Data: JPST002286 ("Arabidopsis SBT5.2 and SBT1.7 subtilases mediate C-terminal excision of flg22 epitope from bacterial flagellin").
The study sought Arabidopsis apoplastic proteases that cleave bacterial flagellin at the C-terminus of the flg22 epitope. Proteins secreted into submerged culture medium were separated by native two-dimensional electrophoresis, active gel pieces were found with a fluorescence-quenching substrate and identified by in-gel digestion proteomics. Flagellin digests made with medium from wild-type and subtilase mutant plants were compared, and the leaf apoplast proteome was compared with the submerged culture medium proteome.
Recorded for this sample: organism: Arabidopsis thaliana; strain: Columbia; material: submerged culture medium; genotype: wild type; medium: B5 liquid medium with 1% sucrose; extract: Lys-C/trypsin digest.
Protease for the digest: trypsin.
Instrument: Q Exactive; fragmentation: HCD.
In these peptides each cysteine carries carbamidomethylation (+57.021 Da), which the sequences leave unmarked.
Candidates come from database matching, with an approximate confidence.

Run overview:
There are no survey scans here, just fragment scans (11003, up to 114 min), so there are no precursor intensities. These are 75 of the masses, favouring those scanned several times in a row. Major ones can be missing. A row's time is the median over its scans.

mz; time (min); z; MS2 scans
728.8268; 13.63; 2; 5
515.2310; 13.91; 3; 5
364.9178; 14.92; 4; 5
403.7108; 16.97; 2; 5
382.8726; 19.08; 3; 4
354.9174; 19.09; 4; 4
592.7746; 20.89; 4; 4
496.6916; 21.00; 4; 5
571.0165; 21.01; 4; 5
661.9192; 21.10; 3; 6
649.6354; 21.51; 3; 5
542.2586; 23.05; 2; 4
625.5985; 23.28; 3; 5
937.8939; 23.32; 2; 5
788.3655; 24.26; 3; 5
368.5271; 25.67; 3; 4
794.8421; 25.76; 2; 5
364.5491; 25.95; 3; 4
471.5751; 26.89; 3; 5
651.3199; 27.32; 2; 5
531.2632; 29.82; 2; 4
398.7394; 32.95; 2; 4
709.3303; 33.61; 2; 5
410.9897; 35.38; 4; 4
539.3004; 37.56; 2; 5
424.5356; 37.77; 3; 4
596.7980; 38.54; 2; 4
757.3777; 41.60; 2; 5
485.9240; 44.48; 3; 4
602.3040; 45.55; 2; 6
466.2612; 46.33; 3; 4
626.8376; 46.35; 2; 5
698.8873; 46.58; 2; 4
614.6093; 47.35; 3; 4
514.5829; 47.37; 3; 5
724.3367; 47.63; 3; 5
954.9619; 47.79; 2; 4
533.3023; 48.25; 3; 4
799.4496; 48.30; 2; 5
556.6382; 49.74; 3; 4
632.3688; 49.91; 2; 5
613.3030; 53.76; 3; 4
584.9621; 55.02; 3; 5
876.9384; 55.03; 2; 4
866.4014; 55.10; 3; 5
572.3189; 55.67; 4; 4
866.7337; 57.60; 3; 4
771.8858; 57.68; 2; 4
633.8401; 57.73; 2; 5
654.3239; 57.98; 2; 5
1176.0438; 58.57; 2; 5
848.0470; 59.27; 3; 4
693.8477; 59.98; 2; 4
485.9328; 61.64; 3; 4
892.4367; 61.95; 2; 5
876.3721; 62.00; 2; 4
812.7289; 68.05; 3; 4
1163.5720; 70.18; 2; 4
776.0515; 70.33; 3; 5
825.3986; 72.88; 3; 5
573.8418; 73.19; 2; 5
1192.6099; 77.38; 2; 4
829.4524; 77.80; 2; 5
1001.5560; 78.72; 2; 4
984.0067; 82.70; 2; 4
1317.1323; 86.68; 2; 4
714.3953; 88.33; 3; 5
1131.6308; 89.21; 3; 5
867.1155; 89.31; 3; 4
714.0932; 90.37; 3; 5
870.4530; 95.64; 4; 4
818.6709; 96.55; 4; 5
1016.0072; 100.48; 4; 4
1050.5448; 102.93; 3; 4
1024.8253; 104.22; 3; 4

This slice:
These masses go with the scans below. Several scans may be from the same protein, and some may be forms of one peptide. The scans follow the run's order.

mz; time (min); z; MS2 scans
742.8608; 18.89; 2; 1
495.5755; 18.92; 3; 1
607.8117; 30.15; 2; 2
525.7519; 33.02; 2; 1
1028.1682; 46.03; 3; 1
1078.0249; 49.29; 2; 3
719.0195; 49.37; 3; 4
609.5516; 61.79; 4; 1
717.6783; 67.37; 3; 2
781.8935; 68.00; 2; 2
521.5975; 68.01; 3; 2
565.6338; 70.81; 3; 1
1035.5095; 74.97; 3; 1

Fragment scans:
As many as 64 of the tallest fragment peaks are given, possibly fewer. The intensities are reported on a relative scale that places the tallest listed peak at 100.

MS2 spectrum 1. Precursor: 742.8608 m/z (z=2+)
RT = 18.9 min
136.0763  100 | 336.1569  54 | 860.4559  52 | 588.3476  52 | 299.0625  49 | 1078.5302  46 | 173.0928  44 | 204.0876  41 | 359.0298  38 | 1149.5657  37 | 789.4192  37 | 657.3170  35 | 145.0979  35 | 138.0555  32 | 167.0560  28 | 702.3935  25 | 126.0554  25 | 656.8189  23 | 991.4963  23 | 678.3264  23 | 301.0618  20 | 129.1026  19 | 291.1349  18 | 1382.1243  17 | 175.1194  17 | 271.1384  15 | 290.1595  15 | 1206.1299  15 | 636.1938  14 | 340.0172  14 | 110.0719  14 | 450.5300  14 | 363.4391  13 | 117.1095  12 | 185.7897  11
Assignment: TAYASMASNPTSRK (secure)
Protein: Class V chitinase (ChiC, O81862, Arabidopsis thaliana)
Peak identities: 129.1026: y1-H2O | 136.0763: Y immonium | 145.0979: a2 | 173.0928: b2 | 336.1569: b3 | 588.3476: y5 | 656.8189: y12++ | 657.3170: y12++ iso1 | 702.3935: y6 | 789.4192: y7 | 860.4559: y8 | 991.4963: y9 | 1078.5302: y10 | 1149.5657: y11

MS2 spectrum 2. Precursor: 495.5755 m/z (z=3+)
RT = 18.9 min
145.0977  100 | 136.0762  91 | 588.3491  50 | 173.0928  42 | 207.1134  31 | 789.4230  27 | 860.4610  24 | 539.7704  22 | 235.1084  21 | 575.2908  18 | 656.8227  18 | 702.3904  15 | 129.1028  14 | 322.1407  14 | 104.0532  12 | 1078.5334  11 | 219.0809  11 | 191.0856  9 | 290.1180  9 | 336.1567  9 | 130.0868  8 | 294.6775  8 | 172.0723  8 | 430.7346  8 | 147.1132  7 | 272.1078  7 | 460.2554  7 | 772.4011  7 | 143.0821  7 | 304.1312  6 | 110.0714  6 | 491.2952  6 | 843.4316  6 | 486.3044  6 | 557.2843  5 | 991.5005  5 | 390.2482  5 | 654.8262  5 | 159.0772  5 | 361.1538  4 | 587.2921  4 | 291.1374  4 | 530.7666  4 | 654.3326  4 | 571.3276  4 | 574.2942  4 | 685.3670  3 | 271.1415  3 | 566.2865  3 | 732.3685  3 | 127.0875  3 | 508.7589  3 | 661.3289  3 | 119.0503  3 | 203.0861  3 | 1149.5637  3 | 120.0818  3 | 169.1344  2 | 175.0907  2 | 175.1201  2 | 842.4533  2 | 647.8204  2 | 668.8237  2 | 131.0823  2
Same neutral mass as scan 1, at another charge and at about the same time. The peaks in common include scan 1's y5, y6, y7, y8, y9, y10, y11 and y12++.
Assignment: TAYASMASNPTSRK (secure)
Protein: Class V chitinase (ChiC, O81862, Arabidopsis thaliana)
Peak identities: 104.0532: M immonium | 129.1028: y1-H2O | 130.0868: y1-NH3 | 131.0823: internal AS-CO | 136.0762: Y immonium | 145.0977: a2 | 147.1132: y1 | 159.0772: internal AS | 173.0928: b2 | 175.0907: internal MA-CO | 191.0856: internal SM-CO | 203.0861: internal MA | 207.1134: internal AY-CO | 219.0809: internal SM | 235.1084: internal AY | 272.1078: internal ASM-H2O | 290.1180: internal ASM | 294.6775: y5++ | 304.1312: internal YAS-H2O | 322.1407: internal YAS | 336.1567: b3 | 361.1538: internal ASMA | 390.2482: y3 | 430.7346: y8++ | 491.2952: y4 | 530.7666: y10-H2O++ | 539.7704: y10++ | 566.2865: y11-H2O++ | 575.2908: y11++ | 588.3491: y5 | 647.8204: y12-H2O++ | 656.8227: y12++ | 685.3670: y6-NH3 | 702.3904: y6 | 772.4011: y7-NH3 | 789.4230: y7 | 842.4533: y8-H2O | 843.4316: y8-NH3 | 860.4610: y8 | 991.5005: y9 | 1078.5334: y10 | 1149.5637: y11

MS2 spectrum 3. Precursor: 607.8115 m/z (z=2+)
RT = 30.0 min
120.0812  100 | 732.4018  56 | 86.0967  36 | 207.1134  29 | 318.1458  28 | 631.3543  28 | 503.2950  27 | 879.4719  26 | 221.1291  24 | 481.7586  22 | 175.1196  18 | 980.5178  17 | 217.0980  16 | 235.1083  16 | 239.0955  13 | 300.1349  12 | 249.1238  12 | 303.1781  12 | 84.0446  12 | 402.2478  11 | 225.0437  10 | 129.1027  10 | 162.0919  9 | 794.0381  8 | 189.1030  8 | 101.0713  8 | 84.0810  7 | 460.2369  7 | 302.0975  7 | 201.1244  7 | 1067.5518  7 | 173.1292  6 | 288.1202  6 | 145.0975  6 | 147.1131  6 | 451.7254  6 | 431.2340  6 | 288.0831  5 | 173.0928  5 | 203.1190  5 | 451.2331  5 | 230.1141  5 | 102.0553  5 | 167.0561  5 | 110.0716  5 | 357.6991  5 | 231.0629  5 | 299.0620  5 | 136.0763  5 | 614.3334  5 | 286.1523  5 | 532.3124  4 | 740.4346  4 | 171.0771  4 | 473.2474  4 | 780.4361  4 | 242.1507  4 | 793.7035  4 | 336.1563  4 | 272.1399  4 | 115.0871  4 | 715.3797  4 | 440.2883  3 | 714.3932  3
Assignment: FSTFTQTVQR (secure)
Protein: Class V chitinase (ChiC, O81862, Arabidopsis thaliana)
Peak identities: 84.0446: Q-NH3 immonium | 101.0713: Q immonium | 120.0812: F immonium | 173.1292: internal TV-CO | 175.1196: y1 | 201.1244: internal TV | 207.1134: a2 | 217.0980: b2-H2O | 221.1291: internal TF-CO | 230.1141: internal TQ | 235.1083: b2 | 249.1238: internal TF | 286.1523: y2-NH3 | 303.1781: y2 | 318.1458: b3-H2O | 336.1563: b3 | 357.6991: y6-H2O++ | 402.2478: y3 | 431.2340: y7-H2O++ | 481.7586: y8-H2O++ | 503.2950: y4 | 614.3334: y5-NH3 | 631.3543: y5 | 714.3932: y6-H2O | 715.3797: y6-NH3 | 732.4018: y6 | 879.4719: y7 | 980.5178: y8 | 1067.5518: y9

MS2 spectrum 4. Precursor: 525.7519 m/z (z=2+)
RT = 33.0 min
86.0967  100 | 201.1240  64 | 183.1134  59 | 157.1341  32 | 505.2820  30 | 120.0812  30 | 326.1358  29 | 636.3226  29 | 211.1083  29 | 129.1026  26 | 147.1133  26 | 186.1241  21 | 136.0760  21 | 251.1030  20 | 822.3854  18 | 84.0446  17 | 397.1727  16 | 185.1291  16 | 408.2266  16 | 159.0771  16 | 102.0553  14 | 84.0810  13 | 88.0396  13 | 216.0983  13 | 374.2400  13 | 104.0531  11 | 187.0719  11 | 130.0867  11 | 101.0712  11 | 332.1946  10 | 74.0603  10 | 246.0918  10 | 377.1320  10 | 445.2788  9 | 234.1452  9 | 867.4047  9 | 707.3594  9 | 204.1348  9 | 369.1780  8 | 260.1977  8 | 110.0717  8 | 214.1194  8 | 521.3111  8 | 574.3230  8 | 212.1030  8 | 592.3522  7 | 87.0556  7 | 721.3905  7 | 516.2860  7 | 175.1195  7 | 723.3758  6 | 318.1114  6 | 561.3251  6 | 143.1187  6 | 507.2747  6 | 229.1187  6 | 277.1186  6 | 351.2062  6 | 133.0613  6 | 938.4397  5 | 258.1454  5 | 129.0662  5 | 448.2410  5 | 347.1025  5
Assignment: EVDAMMNIK (secure)
Protein: LRR receptor-like serine/threonine-protein kinase IOS1 (IOS1, Q9C8I6, Arabidopsis thaliana)
Peak identities: 84.0446: E-H2O immonium | 84.0810: K-NH3 immonium | 86.0967: L/I immonium | 87.0556: N immonium | 88.0396: D immonium | 102.0553: a1 | 104.0531: M immonium | 129.1026: y1-H2O | 130.0867: y1-NH3 | 147.1133: y1 | 159.0771: internal DA-CO | 187.0719: internal DA | 201.1240: a2 | 211.1083: b2-H2O | 229.1187: b2 | 246.0918: internal MN | 260.1977: y2 | 318.1114: internal DAM | 326.1358: b3-H2O | 374.2400: y3 | 377.1320: internal MMN | 397.1727: b4-H2O | 505.2820: y4 | 636.3226: y5 | 707.3594: y6 | 822.3854: y7

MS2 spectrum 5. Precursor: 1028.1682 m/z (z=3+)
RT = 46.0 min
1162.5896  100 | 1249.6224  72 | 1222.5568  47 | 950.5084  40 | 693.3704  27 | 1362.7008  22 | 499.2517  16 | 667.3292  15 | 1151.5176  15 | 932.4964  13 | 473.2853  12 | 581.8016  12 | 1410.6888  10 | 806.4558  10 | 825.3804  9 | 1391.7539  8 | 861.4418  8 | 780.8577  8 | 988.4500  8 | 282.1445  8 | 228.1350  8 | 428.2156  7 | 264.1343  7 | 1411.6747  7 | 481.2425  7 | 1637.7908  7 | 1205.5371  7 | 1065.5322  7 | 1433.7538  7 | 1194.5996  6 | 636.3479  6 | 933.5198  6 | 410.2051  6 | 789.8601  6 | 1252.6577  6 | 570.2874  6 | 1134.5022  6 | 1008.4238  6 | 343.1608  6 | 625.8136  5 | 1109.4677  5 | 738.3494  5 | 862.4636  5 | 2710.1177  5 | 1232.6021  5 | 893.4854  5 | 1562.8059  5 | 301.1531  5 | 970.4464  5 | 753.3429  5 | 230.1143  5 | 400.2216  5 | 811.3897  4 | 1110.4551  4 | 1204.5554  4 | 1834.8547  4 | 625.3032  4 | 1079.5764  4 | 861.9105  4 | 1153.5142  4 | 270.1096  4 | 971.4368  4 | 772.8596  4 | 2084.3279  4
Assignment: LTNANSHSYYAPTTGAAISPDGSIGYGQIR (secure)
Protein: Class V chitinase (ChiC, O81862, Arabidopsis thaliana)
Peak identities: 230.1143: internal TGA | 270.1096: internal PDG | 301.1531: internal TGAA | 400.2216: b4 | 428.2156: internal PTTGA | 473.2853: y4 | 499.2517: internal PTTGAA | 581.8016: y11++ | 636.3479: y5 | 693.3704: y6 | 738.3494: b7 | 780.8577: b15-H2O++ | 789.8601: b15++ | 806.4558: y7 | 825.3804: b8 | 893.4854: y8 | 932.4964: y9-H2O | 950.5084: y9 | 970.4464: b9-H2O | 971.4368: b9-NH3 | 988.4500: b9 | 1065.5322: y10 | 1134.5022: b10-NH3 | 1151.5176: b10 | 1162.5896: y11 | 1204.5554: b11-H2O | 1205.5371: b11-NH3 | 1222.5568: b11 | 1232.6021: y12-NH3 | 1249.6224: y12 | 1362.7008: y13 | 1433.7538: y14

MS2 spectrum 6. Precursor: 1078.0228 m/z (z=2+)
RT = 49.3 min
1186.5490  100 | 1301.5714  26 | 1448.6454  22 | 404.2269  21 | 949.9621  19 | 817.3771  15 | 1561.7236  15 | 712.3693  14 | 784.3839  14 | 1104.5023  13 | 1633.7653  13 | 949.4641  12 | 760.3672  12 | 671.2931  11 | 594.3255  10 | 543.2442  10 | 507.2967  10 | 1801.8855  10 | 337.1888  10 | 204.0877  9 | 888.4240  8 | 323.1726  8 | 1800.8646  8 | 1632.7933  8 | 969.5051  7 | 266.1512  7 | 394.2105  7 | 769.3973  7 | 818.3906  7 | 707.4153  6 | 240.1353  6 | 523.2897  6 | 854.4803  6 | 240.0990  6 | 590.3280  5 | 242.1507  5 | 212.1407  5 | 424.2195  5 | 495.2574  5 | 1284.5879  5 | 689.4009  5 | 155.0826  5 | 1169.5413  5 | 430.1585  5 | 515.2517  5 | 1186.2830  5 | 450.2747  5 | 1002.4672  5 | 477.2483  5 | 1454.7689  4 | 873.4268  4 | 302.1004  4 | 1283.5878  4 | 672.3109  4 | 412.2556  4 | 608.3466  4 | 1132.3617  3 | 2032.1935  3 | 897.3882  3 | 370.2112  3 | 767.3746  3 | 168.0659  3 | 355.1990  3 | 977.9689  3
Assignment: VTGPPAALFDPSNAGPSGDAGTR (secure)
Protein: Class V chitinase (ChiC, O81862, Arabidopsis thaliana)
Peak identities: 155.0826: internal GP | 240.1353: b3-H2O | 266.1512: internal PPA | 323.1726: internal GPPA | 337.1888: b4-H2O | 355.1990: b4 | 404.2269: y4 | 450.2747: internal PPAAL | 523.2897: b6 | 594.3255: b7 | 689.4009: b8-H2O | 707.4153: b8 | 760.3672: y8 | 817.3771: y9 | 854.4803: b9 | 888.4240: y10 | 949.4641: y20++ | 949.9621: y20++ iso1 | 969.5051: b10 | 977.9689: y21++ | 1002.4672: y11 | 1169.5413: y13-NH3 | 1186.5490: y13 | 1301.5714: y14 | 1448.6454: y15 | 1561.7236: y16 | 1632.7933: y17 | 1800.8646: y19

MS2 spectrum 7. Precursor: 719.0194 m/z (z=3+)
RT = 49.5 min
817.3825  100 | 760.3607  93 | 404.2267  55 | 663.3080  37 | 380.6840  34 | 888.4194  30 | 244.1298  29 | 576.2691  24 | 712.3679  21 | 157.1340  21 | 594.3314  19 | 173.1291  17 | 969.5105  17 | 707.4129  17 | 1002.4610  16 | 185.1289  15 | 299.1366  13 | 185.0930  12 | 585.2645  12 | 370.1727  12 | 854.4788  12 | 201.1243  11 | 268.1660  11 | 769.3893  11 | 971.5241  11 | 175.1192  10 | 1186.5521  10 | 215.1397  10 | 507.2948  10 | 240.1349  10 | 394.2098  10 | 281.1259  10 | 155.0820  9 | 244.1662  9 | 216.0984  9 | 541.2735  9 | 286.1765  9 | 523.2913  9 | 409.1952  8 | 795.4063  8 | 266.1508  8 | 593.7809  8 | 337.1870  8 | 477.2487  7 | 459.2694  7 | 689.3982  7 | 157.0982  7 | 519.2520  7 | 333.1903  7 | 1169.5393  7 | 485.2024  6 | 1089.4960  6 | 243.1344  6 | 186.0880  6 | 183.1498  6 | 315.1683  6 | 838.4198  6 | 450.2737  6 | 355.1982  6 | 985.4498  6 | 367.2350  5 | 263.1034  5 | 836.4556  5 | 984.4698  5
Same neutral mass as scan 6, in a different charge state and at about the same time. The peaks in common include that scan's b9, b10, y4, y8, y9, y10, y11 and y13.
Assignment: VTGPPAALFDPSNAGPSGDAGTR (secure)
Protein: Class V chitinase (ChiC, O81862, Arabidopsis thaliana)
Peak identities: 155.0820: internal GP | 157.0982: internal PS-CO | 157.1340: internal AL-CO | 173.1291: a2 | 175.1192: y1 | 185.0930: internal PS | 185.1289: internal AL | 186.0880: internal NA | 201.1243: b2 | 240.1349: b3-H2O | 263.1034: internal FD | 266.1508: internal PPA | 281.1259: internal PSN-H2O | 299.1366: internal PSN | 333.1903: y3 | 337.1870: b4-H2O | 355.1982: b4 | 370.1727: internal PSNA | 380.6840: y8++ | 404.2267: y4 | 409.1952: y9++ | 450.2737: internal PPAAL | 485.2024: internal PSGDAG | 519.2520: y5 | 523.2913: b6 | 576.2691: y6 | 585.2645: y13-NH3++ | 593.7809: y13++ | 594.3314: b7 | 663.3080: y7 | 689.3982: b8-H2O | 707.4129: b8 | 760.3607: y8 | 817.3825: y9 | 854.4788: b9 | 888.4194: y10 | 969.5105: b10 | 985.4498: y11-NH3 | 1002.4610: y11 | 1089.4960: y12 | 1186.5521: y13

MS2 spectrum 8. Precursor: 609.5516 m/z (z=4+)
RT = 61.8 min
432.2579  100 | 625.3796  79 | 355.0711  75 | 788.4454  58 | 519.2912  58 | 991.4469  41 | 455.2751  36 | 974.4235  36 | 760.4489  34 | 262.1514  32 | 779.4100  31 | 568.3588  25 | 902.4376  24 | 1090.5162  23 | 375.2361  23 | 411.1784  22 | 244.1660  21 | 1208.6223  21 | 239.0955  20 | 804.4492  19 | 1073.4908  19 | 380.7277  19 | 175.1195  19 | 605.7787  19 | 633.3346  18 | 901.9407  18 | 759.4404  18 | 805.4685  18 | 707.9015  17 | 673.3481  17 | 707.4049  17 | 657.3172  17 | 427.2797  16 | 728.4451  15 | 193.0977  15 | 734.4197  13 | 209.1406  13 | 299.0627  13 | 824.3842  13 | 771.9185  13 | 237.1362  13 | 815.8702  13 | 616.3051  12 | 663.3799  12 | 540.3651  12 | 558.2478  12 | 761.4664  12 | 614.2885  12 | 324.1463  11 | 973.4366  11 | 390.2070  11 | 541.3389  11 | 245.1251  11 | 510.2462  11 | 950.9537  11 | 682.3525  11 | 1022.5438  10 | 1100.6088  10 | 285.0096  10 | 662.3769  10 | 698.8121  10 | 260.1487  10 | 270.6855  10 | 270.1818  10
Assignment: QRGLLGYFSWHVGADDNSGLSR (secure)
Protein: Class V chitinase (ChiC, O81862, Arabidopsis thaliana)
Peak identities: 175.1195: y1 | 209.1406: internal HV-CO | 237.1362: internal HV | 245.1251: y2-NH3 | 260.1487: y5++ | 262.1514: y2 | 324.1463: internal WH | 375.2361: y3 | 411.1784: internal SWH | 427.2797: a4 | 432.2579: y4 | 455.2751: b4 | 510.2462: internal SWHV | 519.2912: y5 | 540.3651: a5 | 558.2478: internal FSWH | 568.3588: b5 | 605.7787: y12-NH3++ | 614.2885: y12++ | 616.3051: y6-NH3 | 625.3796: b6 | 633.3346: y6 | 673.3481: b11++ | 698.8121: y13-NH3++ | 760.4489: a7 | 788.4454: b7 | 815.8702: y15-NH3++ | 824.3842: y15++ | 901.9407: b16++ | 902.4376: b16++ iso1 | 973.4366: y10-H2O | 974.4235: y10-NH3 | 991.4469: y10 | 1022.5438: b9 | 1073.4908: y11-NH3 | 1090.5162: y11 | 1208.6223: b10

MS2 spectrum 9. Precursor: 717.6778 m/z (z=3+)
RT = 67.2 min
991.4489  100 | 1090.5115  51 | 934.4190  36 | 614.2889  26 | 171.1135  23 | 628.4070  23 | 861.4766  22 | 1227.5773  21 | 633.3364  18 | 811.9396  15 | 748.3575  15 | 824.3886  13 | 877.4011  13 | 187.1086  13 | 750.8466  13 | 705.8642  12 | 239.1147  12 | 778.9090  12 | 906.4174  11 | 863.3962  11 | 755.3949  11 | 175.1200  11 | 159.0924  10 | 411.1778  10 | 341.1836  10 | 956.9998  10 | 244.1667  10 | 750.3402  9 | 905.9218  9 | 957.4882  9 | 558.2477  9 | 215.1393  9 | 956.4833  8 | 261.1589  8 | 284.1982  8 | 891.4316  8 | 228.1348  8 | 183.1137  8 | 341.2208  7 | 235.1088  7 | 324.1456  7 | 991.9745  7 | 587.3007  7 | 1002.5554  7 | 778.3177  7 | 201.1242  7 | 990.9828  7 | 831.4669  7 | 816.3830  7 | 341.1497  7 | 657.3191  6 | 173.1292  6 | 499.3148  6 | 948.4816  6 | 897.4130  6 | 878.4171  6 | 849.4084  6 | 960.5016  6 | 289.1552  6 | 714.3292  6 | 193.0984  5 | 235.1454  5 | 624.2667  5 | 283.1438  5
Relative to scan 8, the neutral mass is about 284.17 Da lighter. Recurring here: that scan's y1, y6, y10, y11, y12++ and y15++. Shifted by that mass: that scan's b4 to 171.1135 (b2 here), b5 to 284.1982 (b3 here), b6 to 341.2208 (b4 here).
Assignment: GLLGYFSWHVGADDNSGLSR (secure)
Protein: Class V chitinase (ChiC, O81862, Arabidopsis thaliana)
Peak identities: 159.0924: W immonium | 171.1135: b2 | 173.1292: internal LS-CO | 175.1200: y1 | 183.1137: internal LS-H2O | 201.1242: internal LS | 228.1348: internal VGA | 235.1088: internal FS | 284.1982: b3 | 324.1456: internal WH | 341.2208: b4 | 411.1778: internal SWH | 558.2477: internal FSWH | 614.2889: y12++ | 633.3364: y6 | 748.3575: y7 | 750.8466: y14++ | 824.3886: y15++ | 863.3962: y8 | 897.4130: y16-NH3++ | 905.9218: y16++ | 906.4174: y16++ iso1 | 934.4190: y9 | 990.9828: y18++ | 991.4489: y10 | 1090.5115: y11 | 1227.5773: y12

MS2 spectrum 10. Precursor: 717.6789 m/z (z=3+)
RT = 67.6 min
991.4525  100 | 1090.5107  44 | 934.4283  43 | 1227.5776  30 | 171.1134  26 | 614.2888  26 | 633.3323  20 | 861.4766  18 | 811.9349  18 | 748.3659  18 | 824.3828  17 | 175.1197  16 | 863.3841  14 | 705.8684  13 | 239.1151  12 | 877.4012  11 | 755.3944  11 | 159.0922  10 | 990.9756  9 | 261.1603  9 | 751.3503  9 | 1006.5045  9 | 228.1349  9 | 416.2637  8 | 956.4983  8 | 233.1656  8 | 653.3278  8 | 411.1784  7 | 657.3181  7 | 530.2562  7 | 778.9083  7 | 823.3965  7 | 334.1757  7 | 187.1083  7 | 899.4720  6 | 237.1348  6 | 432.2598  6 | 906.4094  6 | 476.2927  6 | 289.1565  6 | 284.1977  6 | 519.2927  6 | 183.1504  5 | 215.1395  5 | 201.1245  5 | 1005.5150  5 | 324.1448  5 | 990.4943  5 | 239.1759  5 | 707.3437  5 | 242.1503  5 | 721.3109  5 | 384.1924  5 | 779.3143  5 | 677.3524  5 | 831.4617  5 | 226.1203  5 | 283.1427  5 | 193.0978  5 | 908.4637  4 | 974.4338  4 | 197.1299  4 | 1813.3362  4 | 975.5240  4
Same precursor as scan 9 and at about the same time. Shared peaks include that scan's y8, y9, y10, y11, y12, y12++, y15++ and y18++.
Assignment: GLLGYFSWHVGADDNSGLSR (secure)
Protein: Class V chitinase (ChiC, O81862, Arabidopsis thaliana)
Peak identities: 159.0922: W immonium | 171.1134: b2 | 175.1197: y1 | 201.1245: internal LS | 228.1349: internal VGA | 237.1348: internal HV | 284.1977: b3 | 324.1448: internal WH | 334.1757: internal LGY | 411.1784: internal SWH | 432.2598: y4 | 519.2927: y5 | 614.2888: y12++ | 633.3323: y6 | 748.3659: y7 | 824.3828: y15++ | 863.3841: y8 | 934.4283: y9 | 974.4338: y10-NH3 | 990.9756: y18++ | 991.4525: y10 | 1090.5107: y11 | 1227.5776: y12

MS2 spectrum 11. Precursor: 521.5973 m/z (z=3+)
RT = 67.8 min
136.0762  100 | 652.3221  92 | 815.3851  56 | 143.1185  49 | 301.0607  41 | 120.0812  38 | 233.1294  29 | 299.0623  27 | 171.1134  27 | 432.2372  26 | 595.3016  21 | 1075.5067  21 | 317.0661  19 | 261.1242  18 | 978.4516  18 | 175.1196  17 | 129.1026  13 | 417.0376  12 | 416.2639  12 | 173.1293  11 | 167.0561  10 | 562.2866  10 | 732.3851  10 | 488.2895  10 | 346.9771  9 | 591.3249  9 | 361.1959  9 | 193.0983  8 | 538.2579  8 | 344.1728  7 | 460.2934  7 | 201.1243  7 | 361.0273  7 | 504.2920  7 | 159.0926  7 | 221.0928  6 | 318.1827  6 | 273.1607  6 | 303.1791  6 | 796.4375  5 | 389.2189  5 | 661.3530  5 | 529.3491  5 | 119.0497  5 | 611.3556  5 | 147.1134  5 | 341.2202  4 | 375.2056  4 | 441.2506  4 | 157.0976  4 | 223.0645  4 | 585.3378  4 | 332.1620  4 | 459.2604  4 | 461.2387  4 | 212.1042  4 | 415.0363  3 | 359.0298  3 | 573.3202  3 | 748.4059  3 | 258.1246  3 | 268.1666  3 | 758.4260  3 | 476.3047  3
Assignment: AVLGFPYYGYAWR (secure)
Protein: Class V chitinase (ChiC, O81862, Arabidopsis thaliana)
Peak identities: 120.0812: F immonium | 136.0762: Y immonium | 143.1185: a2 | 159.0926: W immonium | 171.1134: b2 | 175.1196: y1 | 193.0983: internal YG-CO | 221.0928: internal YG | 233.1294: internal PY-CO | 258.1246: internal AW | 261.1242: internal PY | 318.1827: internal LGF | 341.2202: b4 | 344.1728: y2-NH3 | 361.1959: y2 | 432.2372: y3 | 460.2934: a5 | 488.2895: b5 | 538.2579: y8++ | 585.3378: b6 | 595.3016: y4 | 652.3221: y5 | 748.4059: b7 | 815.3851: y6 | 978.4516: y7 | 1075.5067: y8
Probable co-eluting peptide: RFSLSPNFGIFFK (3+, m/z 520.62): 147.1134: y1 | 441.2506: y3 | 504.2920: b4 | 591.3249: b5 | 611.3556: y5 | 758.4260: y6

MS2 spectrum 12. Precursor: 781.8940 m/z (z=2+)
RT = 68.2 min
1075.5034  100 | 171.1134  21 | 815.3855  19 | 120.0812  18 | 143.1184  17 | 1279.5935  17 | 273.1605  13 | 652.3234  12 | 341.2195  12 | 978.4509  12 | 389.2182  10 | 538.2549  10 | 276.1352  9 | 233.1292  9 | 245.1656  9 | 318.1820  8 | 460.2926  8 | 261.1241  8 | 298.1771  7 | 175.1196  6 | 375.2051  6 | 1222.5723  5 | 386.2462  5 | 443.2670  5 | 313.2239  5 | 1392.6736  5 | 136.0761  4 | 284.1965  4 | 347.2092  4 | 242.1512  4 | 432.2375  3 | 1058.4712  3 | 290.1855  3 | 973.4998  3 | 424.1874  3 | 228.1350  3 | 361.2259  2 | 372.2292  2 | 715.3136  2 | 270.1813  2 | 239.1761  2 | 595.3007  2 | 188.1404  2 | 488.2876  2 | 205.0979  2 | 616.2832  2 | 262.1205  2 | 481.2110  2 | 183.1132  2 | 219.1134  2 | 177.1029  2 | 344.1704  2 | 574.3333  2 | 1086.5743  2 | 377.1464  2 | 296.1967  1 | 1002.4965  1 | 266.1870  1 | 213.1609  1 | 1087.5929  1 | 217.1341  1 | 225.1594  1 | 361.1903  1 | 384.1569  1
The same neutral mass as scan 11, at another charge and at about the same time. The peaks in common include scan 11's y1, y3, y4, y5, y6, y7, y8 and y8++.
Assignment: AVLGFPYYGYAWR (secure)
Protein: Class V chitinase (ChiC, O81862, Arabidopsis thaliana)
Peak identities: 120.0812: F immonium | 136.0761: Y immonium | 143.1184: a2 | 171.1134: b2 | 175.1196: y1 | 177.1029: internal GF-CO | 205.0979: internal GF | 213.1609: internal VL | 233.1292: internal PY-CO | 261.1241: internal PY | 266.1870: b3-H2O | 270.1813: internal VLG | 284.1965: b3 | 313.2239: a4 | 318.1820: internal LGF | 341.2195: b4 | 344.1704: y2-NH3 | 384.1569: internal YYG | 424.1874: internal PYY | 432.2375: y3 | 460.2926: a5 | 481.2110: y7-NH3++ | 488.2876: b5 | 538.2549: y8++ | 595.3007: y4 | 652.3234: y5 | 715.3136: internal PYYGYA | 815.3855: y6 | 978.4509: y7 | 1058.4712: y8-NH3 | 1075.5034: y8 | 1222.5723: y9 | 1279.5935: y10 | 1392.6736: y11

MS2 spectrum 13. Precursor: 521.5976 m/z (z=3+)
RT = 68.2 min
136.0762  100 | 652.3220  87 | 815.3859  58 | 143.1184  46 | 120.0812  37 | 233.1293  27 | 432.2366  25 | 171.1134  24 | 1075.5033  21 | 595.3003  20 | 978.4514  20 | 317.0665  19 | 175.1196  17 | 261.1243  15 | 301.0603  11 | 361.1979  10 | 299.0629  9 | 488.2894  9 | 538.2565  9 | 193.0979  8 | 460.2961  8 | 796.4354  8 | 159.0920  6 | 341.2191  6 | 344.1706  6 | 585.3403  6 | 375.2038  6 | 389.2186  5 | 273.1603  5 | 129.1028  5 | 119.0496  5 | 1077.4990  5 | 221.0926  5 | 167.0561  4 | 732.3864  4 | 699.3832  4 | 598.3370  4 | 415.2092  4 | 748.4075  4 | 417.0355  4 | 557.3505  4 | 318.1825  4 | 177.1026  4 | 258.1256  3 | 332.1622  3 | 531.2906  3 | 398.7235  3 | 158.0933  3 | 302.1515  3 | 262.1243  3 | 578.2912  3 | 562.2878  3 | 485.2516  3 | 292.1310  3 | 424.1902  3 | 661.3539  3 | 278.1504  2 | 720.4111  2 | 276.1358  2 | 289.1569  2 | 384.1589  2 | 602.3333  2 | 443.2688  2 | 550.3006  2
The same precursor as scan 11 and at about the same time. Recurring here: that scan's y2, y3, y4, y5, y6, y7, y8 and y8++.
Assignment: AVLGFPYYGYAWR (secure)
Protein: Class V chitinase (ChiC, O81862, Arabidopsis thaliana)
Peak identities: 120.0812: F immonium | 136.0762: Y immonium | 143.1184: a2 | 158.0933: y1-NH3 | 159.0920: W immonium | 171.1134: b2 | 175.1196: y1 | 193.0979: internal YG-CO | 221.0926: internal YG | 233.1293: internal PY-CO | 258.1256: internal AW | 261.1243: internal PY | 292.1310: internal GYA | 302.1515: internal GFP | 318.1825: internal LGF | 341.2191: b4 | 344.1706: y2-NH3 | 361.1979: y2 | 384.1589: internal YYG | 415.2092: y3-NH3 | 424.1902: internal PYY | 432.2366: y3 | 460.2961: a5 | 488.2894: b5 | 538.2565: y8++ | 557.3505: a6 | 585.3403: b6 | 595.3003: y4 | 652.3220: y5 | 720.4111: a7 | 748.4075: b7 | 815.3859: y6 | 978.4514: y7 | 1075.5033: y8

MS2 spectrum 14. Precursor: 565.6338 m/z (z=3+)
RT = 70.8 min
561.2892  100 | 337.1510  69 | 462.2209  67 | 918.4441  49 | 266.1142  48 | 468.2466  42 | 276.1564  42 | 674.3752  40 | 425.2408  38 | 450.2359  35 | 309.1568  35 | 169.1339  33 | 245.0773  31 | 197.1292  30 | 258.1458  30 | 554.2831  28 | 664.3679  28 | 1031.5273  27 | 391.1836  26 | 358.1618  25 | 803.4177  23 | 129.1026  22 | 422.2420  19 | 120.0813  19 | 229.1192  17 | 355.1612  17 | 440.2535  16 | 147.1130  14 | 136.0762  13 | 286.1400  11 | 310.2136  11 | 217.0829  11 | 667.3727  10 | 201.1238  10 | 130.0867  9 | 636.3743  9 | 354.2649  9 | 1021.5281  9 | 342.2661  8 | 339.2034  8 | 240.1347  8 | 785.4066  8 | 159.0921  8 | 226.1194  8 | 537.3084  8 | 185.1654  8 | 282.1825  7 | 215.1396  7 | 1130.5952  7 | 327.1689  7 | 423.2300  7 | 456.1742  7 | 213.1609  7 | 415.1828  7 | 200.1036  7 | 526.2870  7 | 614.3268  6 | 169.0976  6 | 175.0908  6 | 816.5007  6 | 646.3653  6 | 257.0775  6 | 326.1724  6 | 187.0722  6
Assignment: EGPALPVLDEIVADEK (secure)
Protein: Caffeoyl-CoA O-methyltransferase 1 (CCOAOMT1, O49499, Arabidopsis thaliana)
Peak identities: 129.1026: y1-H2O | 130.0867: y1-NH3 | 147.1130: y1 | 169.0976: internal PA | 169.1339: internal PV-CO | 185.1654: internal VL-CO | 187.0722: b2 | 197.1292: internal PV | 201.1238: internal LD-CO | 213.1609: internal VL | 217.0829: internal DE-CO | 226.1194: internal GPA | 229.1192: internal LD | 245.0773: internal DE | 258.1458: y2-H2O | 266.1142: b3-H2O | 276.1564: y2 | 282.1825: internal PAL | 286.1400: internal VAD | 310.2136: internal LPV | 327.1689: a4 | 337.1510: b4-H2O | 339.2034: internal GPAL | 355.1612: b4 | 358.1618: internal LDE | 391.1836: y3 | 415.1828: internal VADE | 425.2408: internal PVLD | 440.2535: a5 | 450.2359: b5-H2O | 462.2209: y4 | 468.2466: b5 | 554.2831: internal PVLDE | 561.2892: y5 | 614.3268: y11++ | 636.3743: a7 | 664.3679: b7 | 667.3727: internal PVLDEI | 674.3752: y6 | 785.4066: y7-H2O | 803.4177: y7 | 918.4441: y8 | 1021.5281: b10 | 1031.5273: y9 | 1130.5952: y10

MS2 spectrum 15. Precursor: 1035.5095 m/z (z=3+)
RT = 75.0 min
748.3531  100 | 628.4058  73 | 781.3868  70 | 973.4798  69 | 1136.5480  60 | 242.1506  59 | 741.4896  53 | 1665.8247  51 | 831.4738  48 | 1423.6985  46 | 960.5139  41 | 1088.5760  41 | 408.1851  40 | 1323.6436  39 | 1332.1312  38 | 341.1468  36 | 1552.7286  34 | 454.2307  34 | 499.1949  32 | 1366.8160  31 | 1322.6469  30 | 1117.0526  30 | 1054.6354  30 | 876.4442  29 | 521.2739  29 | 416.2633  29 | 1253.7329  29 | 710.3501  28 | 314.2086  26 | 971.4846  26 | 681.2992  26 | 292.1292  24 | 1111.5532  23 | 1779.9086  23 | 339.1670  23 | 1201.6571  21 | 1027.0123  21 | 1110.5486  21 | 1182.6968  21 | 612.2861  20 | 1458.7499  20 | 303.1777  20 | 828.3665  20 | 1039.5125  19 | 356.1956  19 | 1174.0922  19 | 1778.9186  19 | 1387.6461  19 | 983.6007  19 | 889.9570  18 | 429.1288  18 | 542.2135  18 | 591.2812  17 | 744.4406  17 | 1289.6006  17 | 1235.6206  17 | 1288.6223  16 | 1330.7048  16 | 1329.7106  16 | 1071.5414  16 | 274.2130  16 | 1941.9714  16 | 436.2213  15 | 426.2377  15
Assignment: SLLQSDDLYQYILETSVYPREPESMK (secure)
Protein: Caffeoyl-CoA O-methyltransferase 1 (CCOAOMT1, O49499, Arabidopsis thaliana)
Peak identities: 314.2086: b3 | 591.2812: y5 | 889.9570: y15++ | 971.4846: y16++ | 973.4798: y8 | 1027.0123: y17-NH3++ | 1117.0526: y18++ | 1136.5480: y9 | 1235.6206: y10 | 1288.6223: y21++ | 1322.6469: y11 | 1323.6436: y11 iso1 | 1332.1312: y22++ | 1387.6461: y23-NH3++ | 1423.6985: y12 | 1552.7286: y13 | 1665.8247: y14 | 1778.9186: y15 | 1779.9086: y15 iso1 | 1941.9714: y16

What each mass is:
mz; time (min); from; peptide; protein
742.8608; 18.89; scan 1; TAYASMASNPTSRK; ChiC
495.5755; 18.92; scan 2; TAYASMASNPTSRK; ChiC
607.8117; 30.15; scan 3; FSTFTQTVQR; ChiC
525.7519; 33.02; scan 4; EVDAMMNIK; IOS1
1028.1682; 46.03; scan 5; LTNANSHSYYAPTTGAAISPDGSIGYGQIR; ChiC
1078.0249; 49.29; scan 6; VTGPPAALFDPSNAGPSGDAGTR; ChiC
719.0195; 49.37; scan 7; VTGPPAALFDPSNAGPSGDAGTR; ChiC
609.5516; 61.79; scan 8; QRGLLGYFSWHVGADDNSGLSR; ChiC
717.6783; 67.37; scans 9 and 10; GLLGYFSWHVGADDNSGLSR; ChiC
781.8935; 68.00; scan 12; AVLGFPYYGYAWR; ChiC
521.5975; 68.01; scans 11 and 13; AVLGFPYYGYAWR; ChiC
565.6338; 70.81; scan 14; EGPALPVLDEIVADEK; CCOAOMT1
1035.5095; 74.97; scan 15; SLLQSDDLYQYILETSVYPREPESMK; CCOAOMT1

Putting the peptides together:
- Scans 1, 2, 3, 5, 6, 7, 8, 9, 10, 11, 12 and 13: 7 peptides of Class V chitinase (ChiC, O81862, Arabidopsis thaliana). These scans cover residues 76-85, 104-117, 218-240, 252-294 and 339-360 of its 379 residues.
- Scans 14 and 15: 2 peptides of Caffeoyl-CoA O-methyltransferase 1 (CCOAOMT1, O49499, Arabidopsis thaliana). These scans cover residues 34-59 and 149-164 of its 259 residues.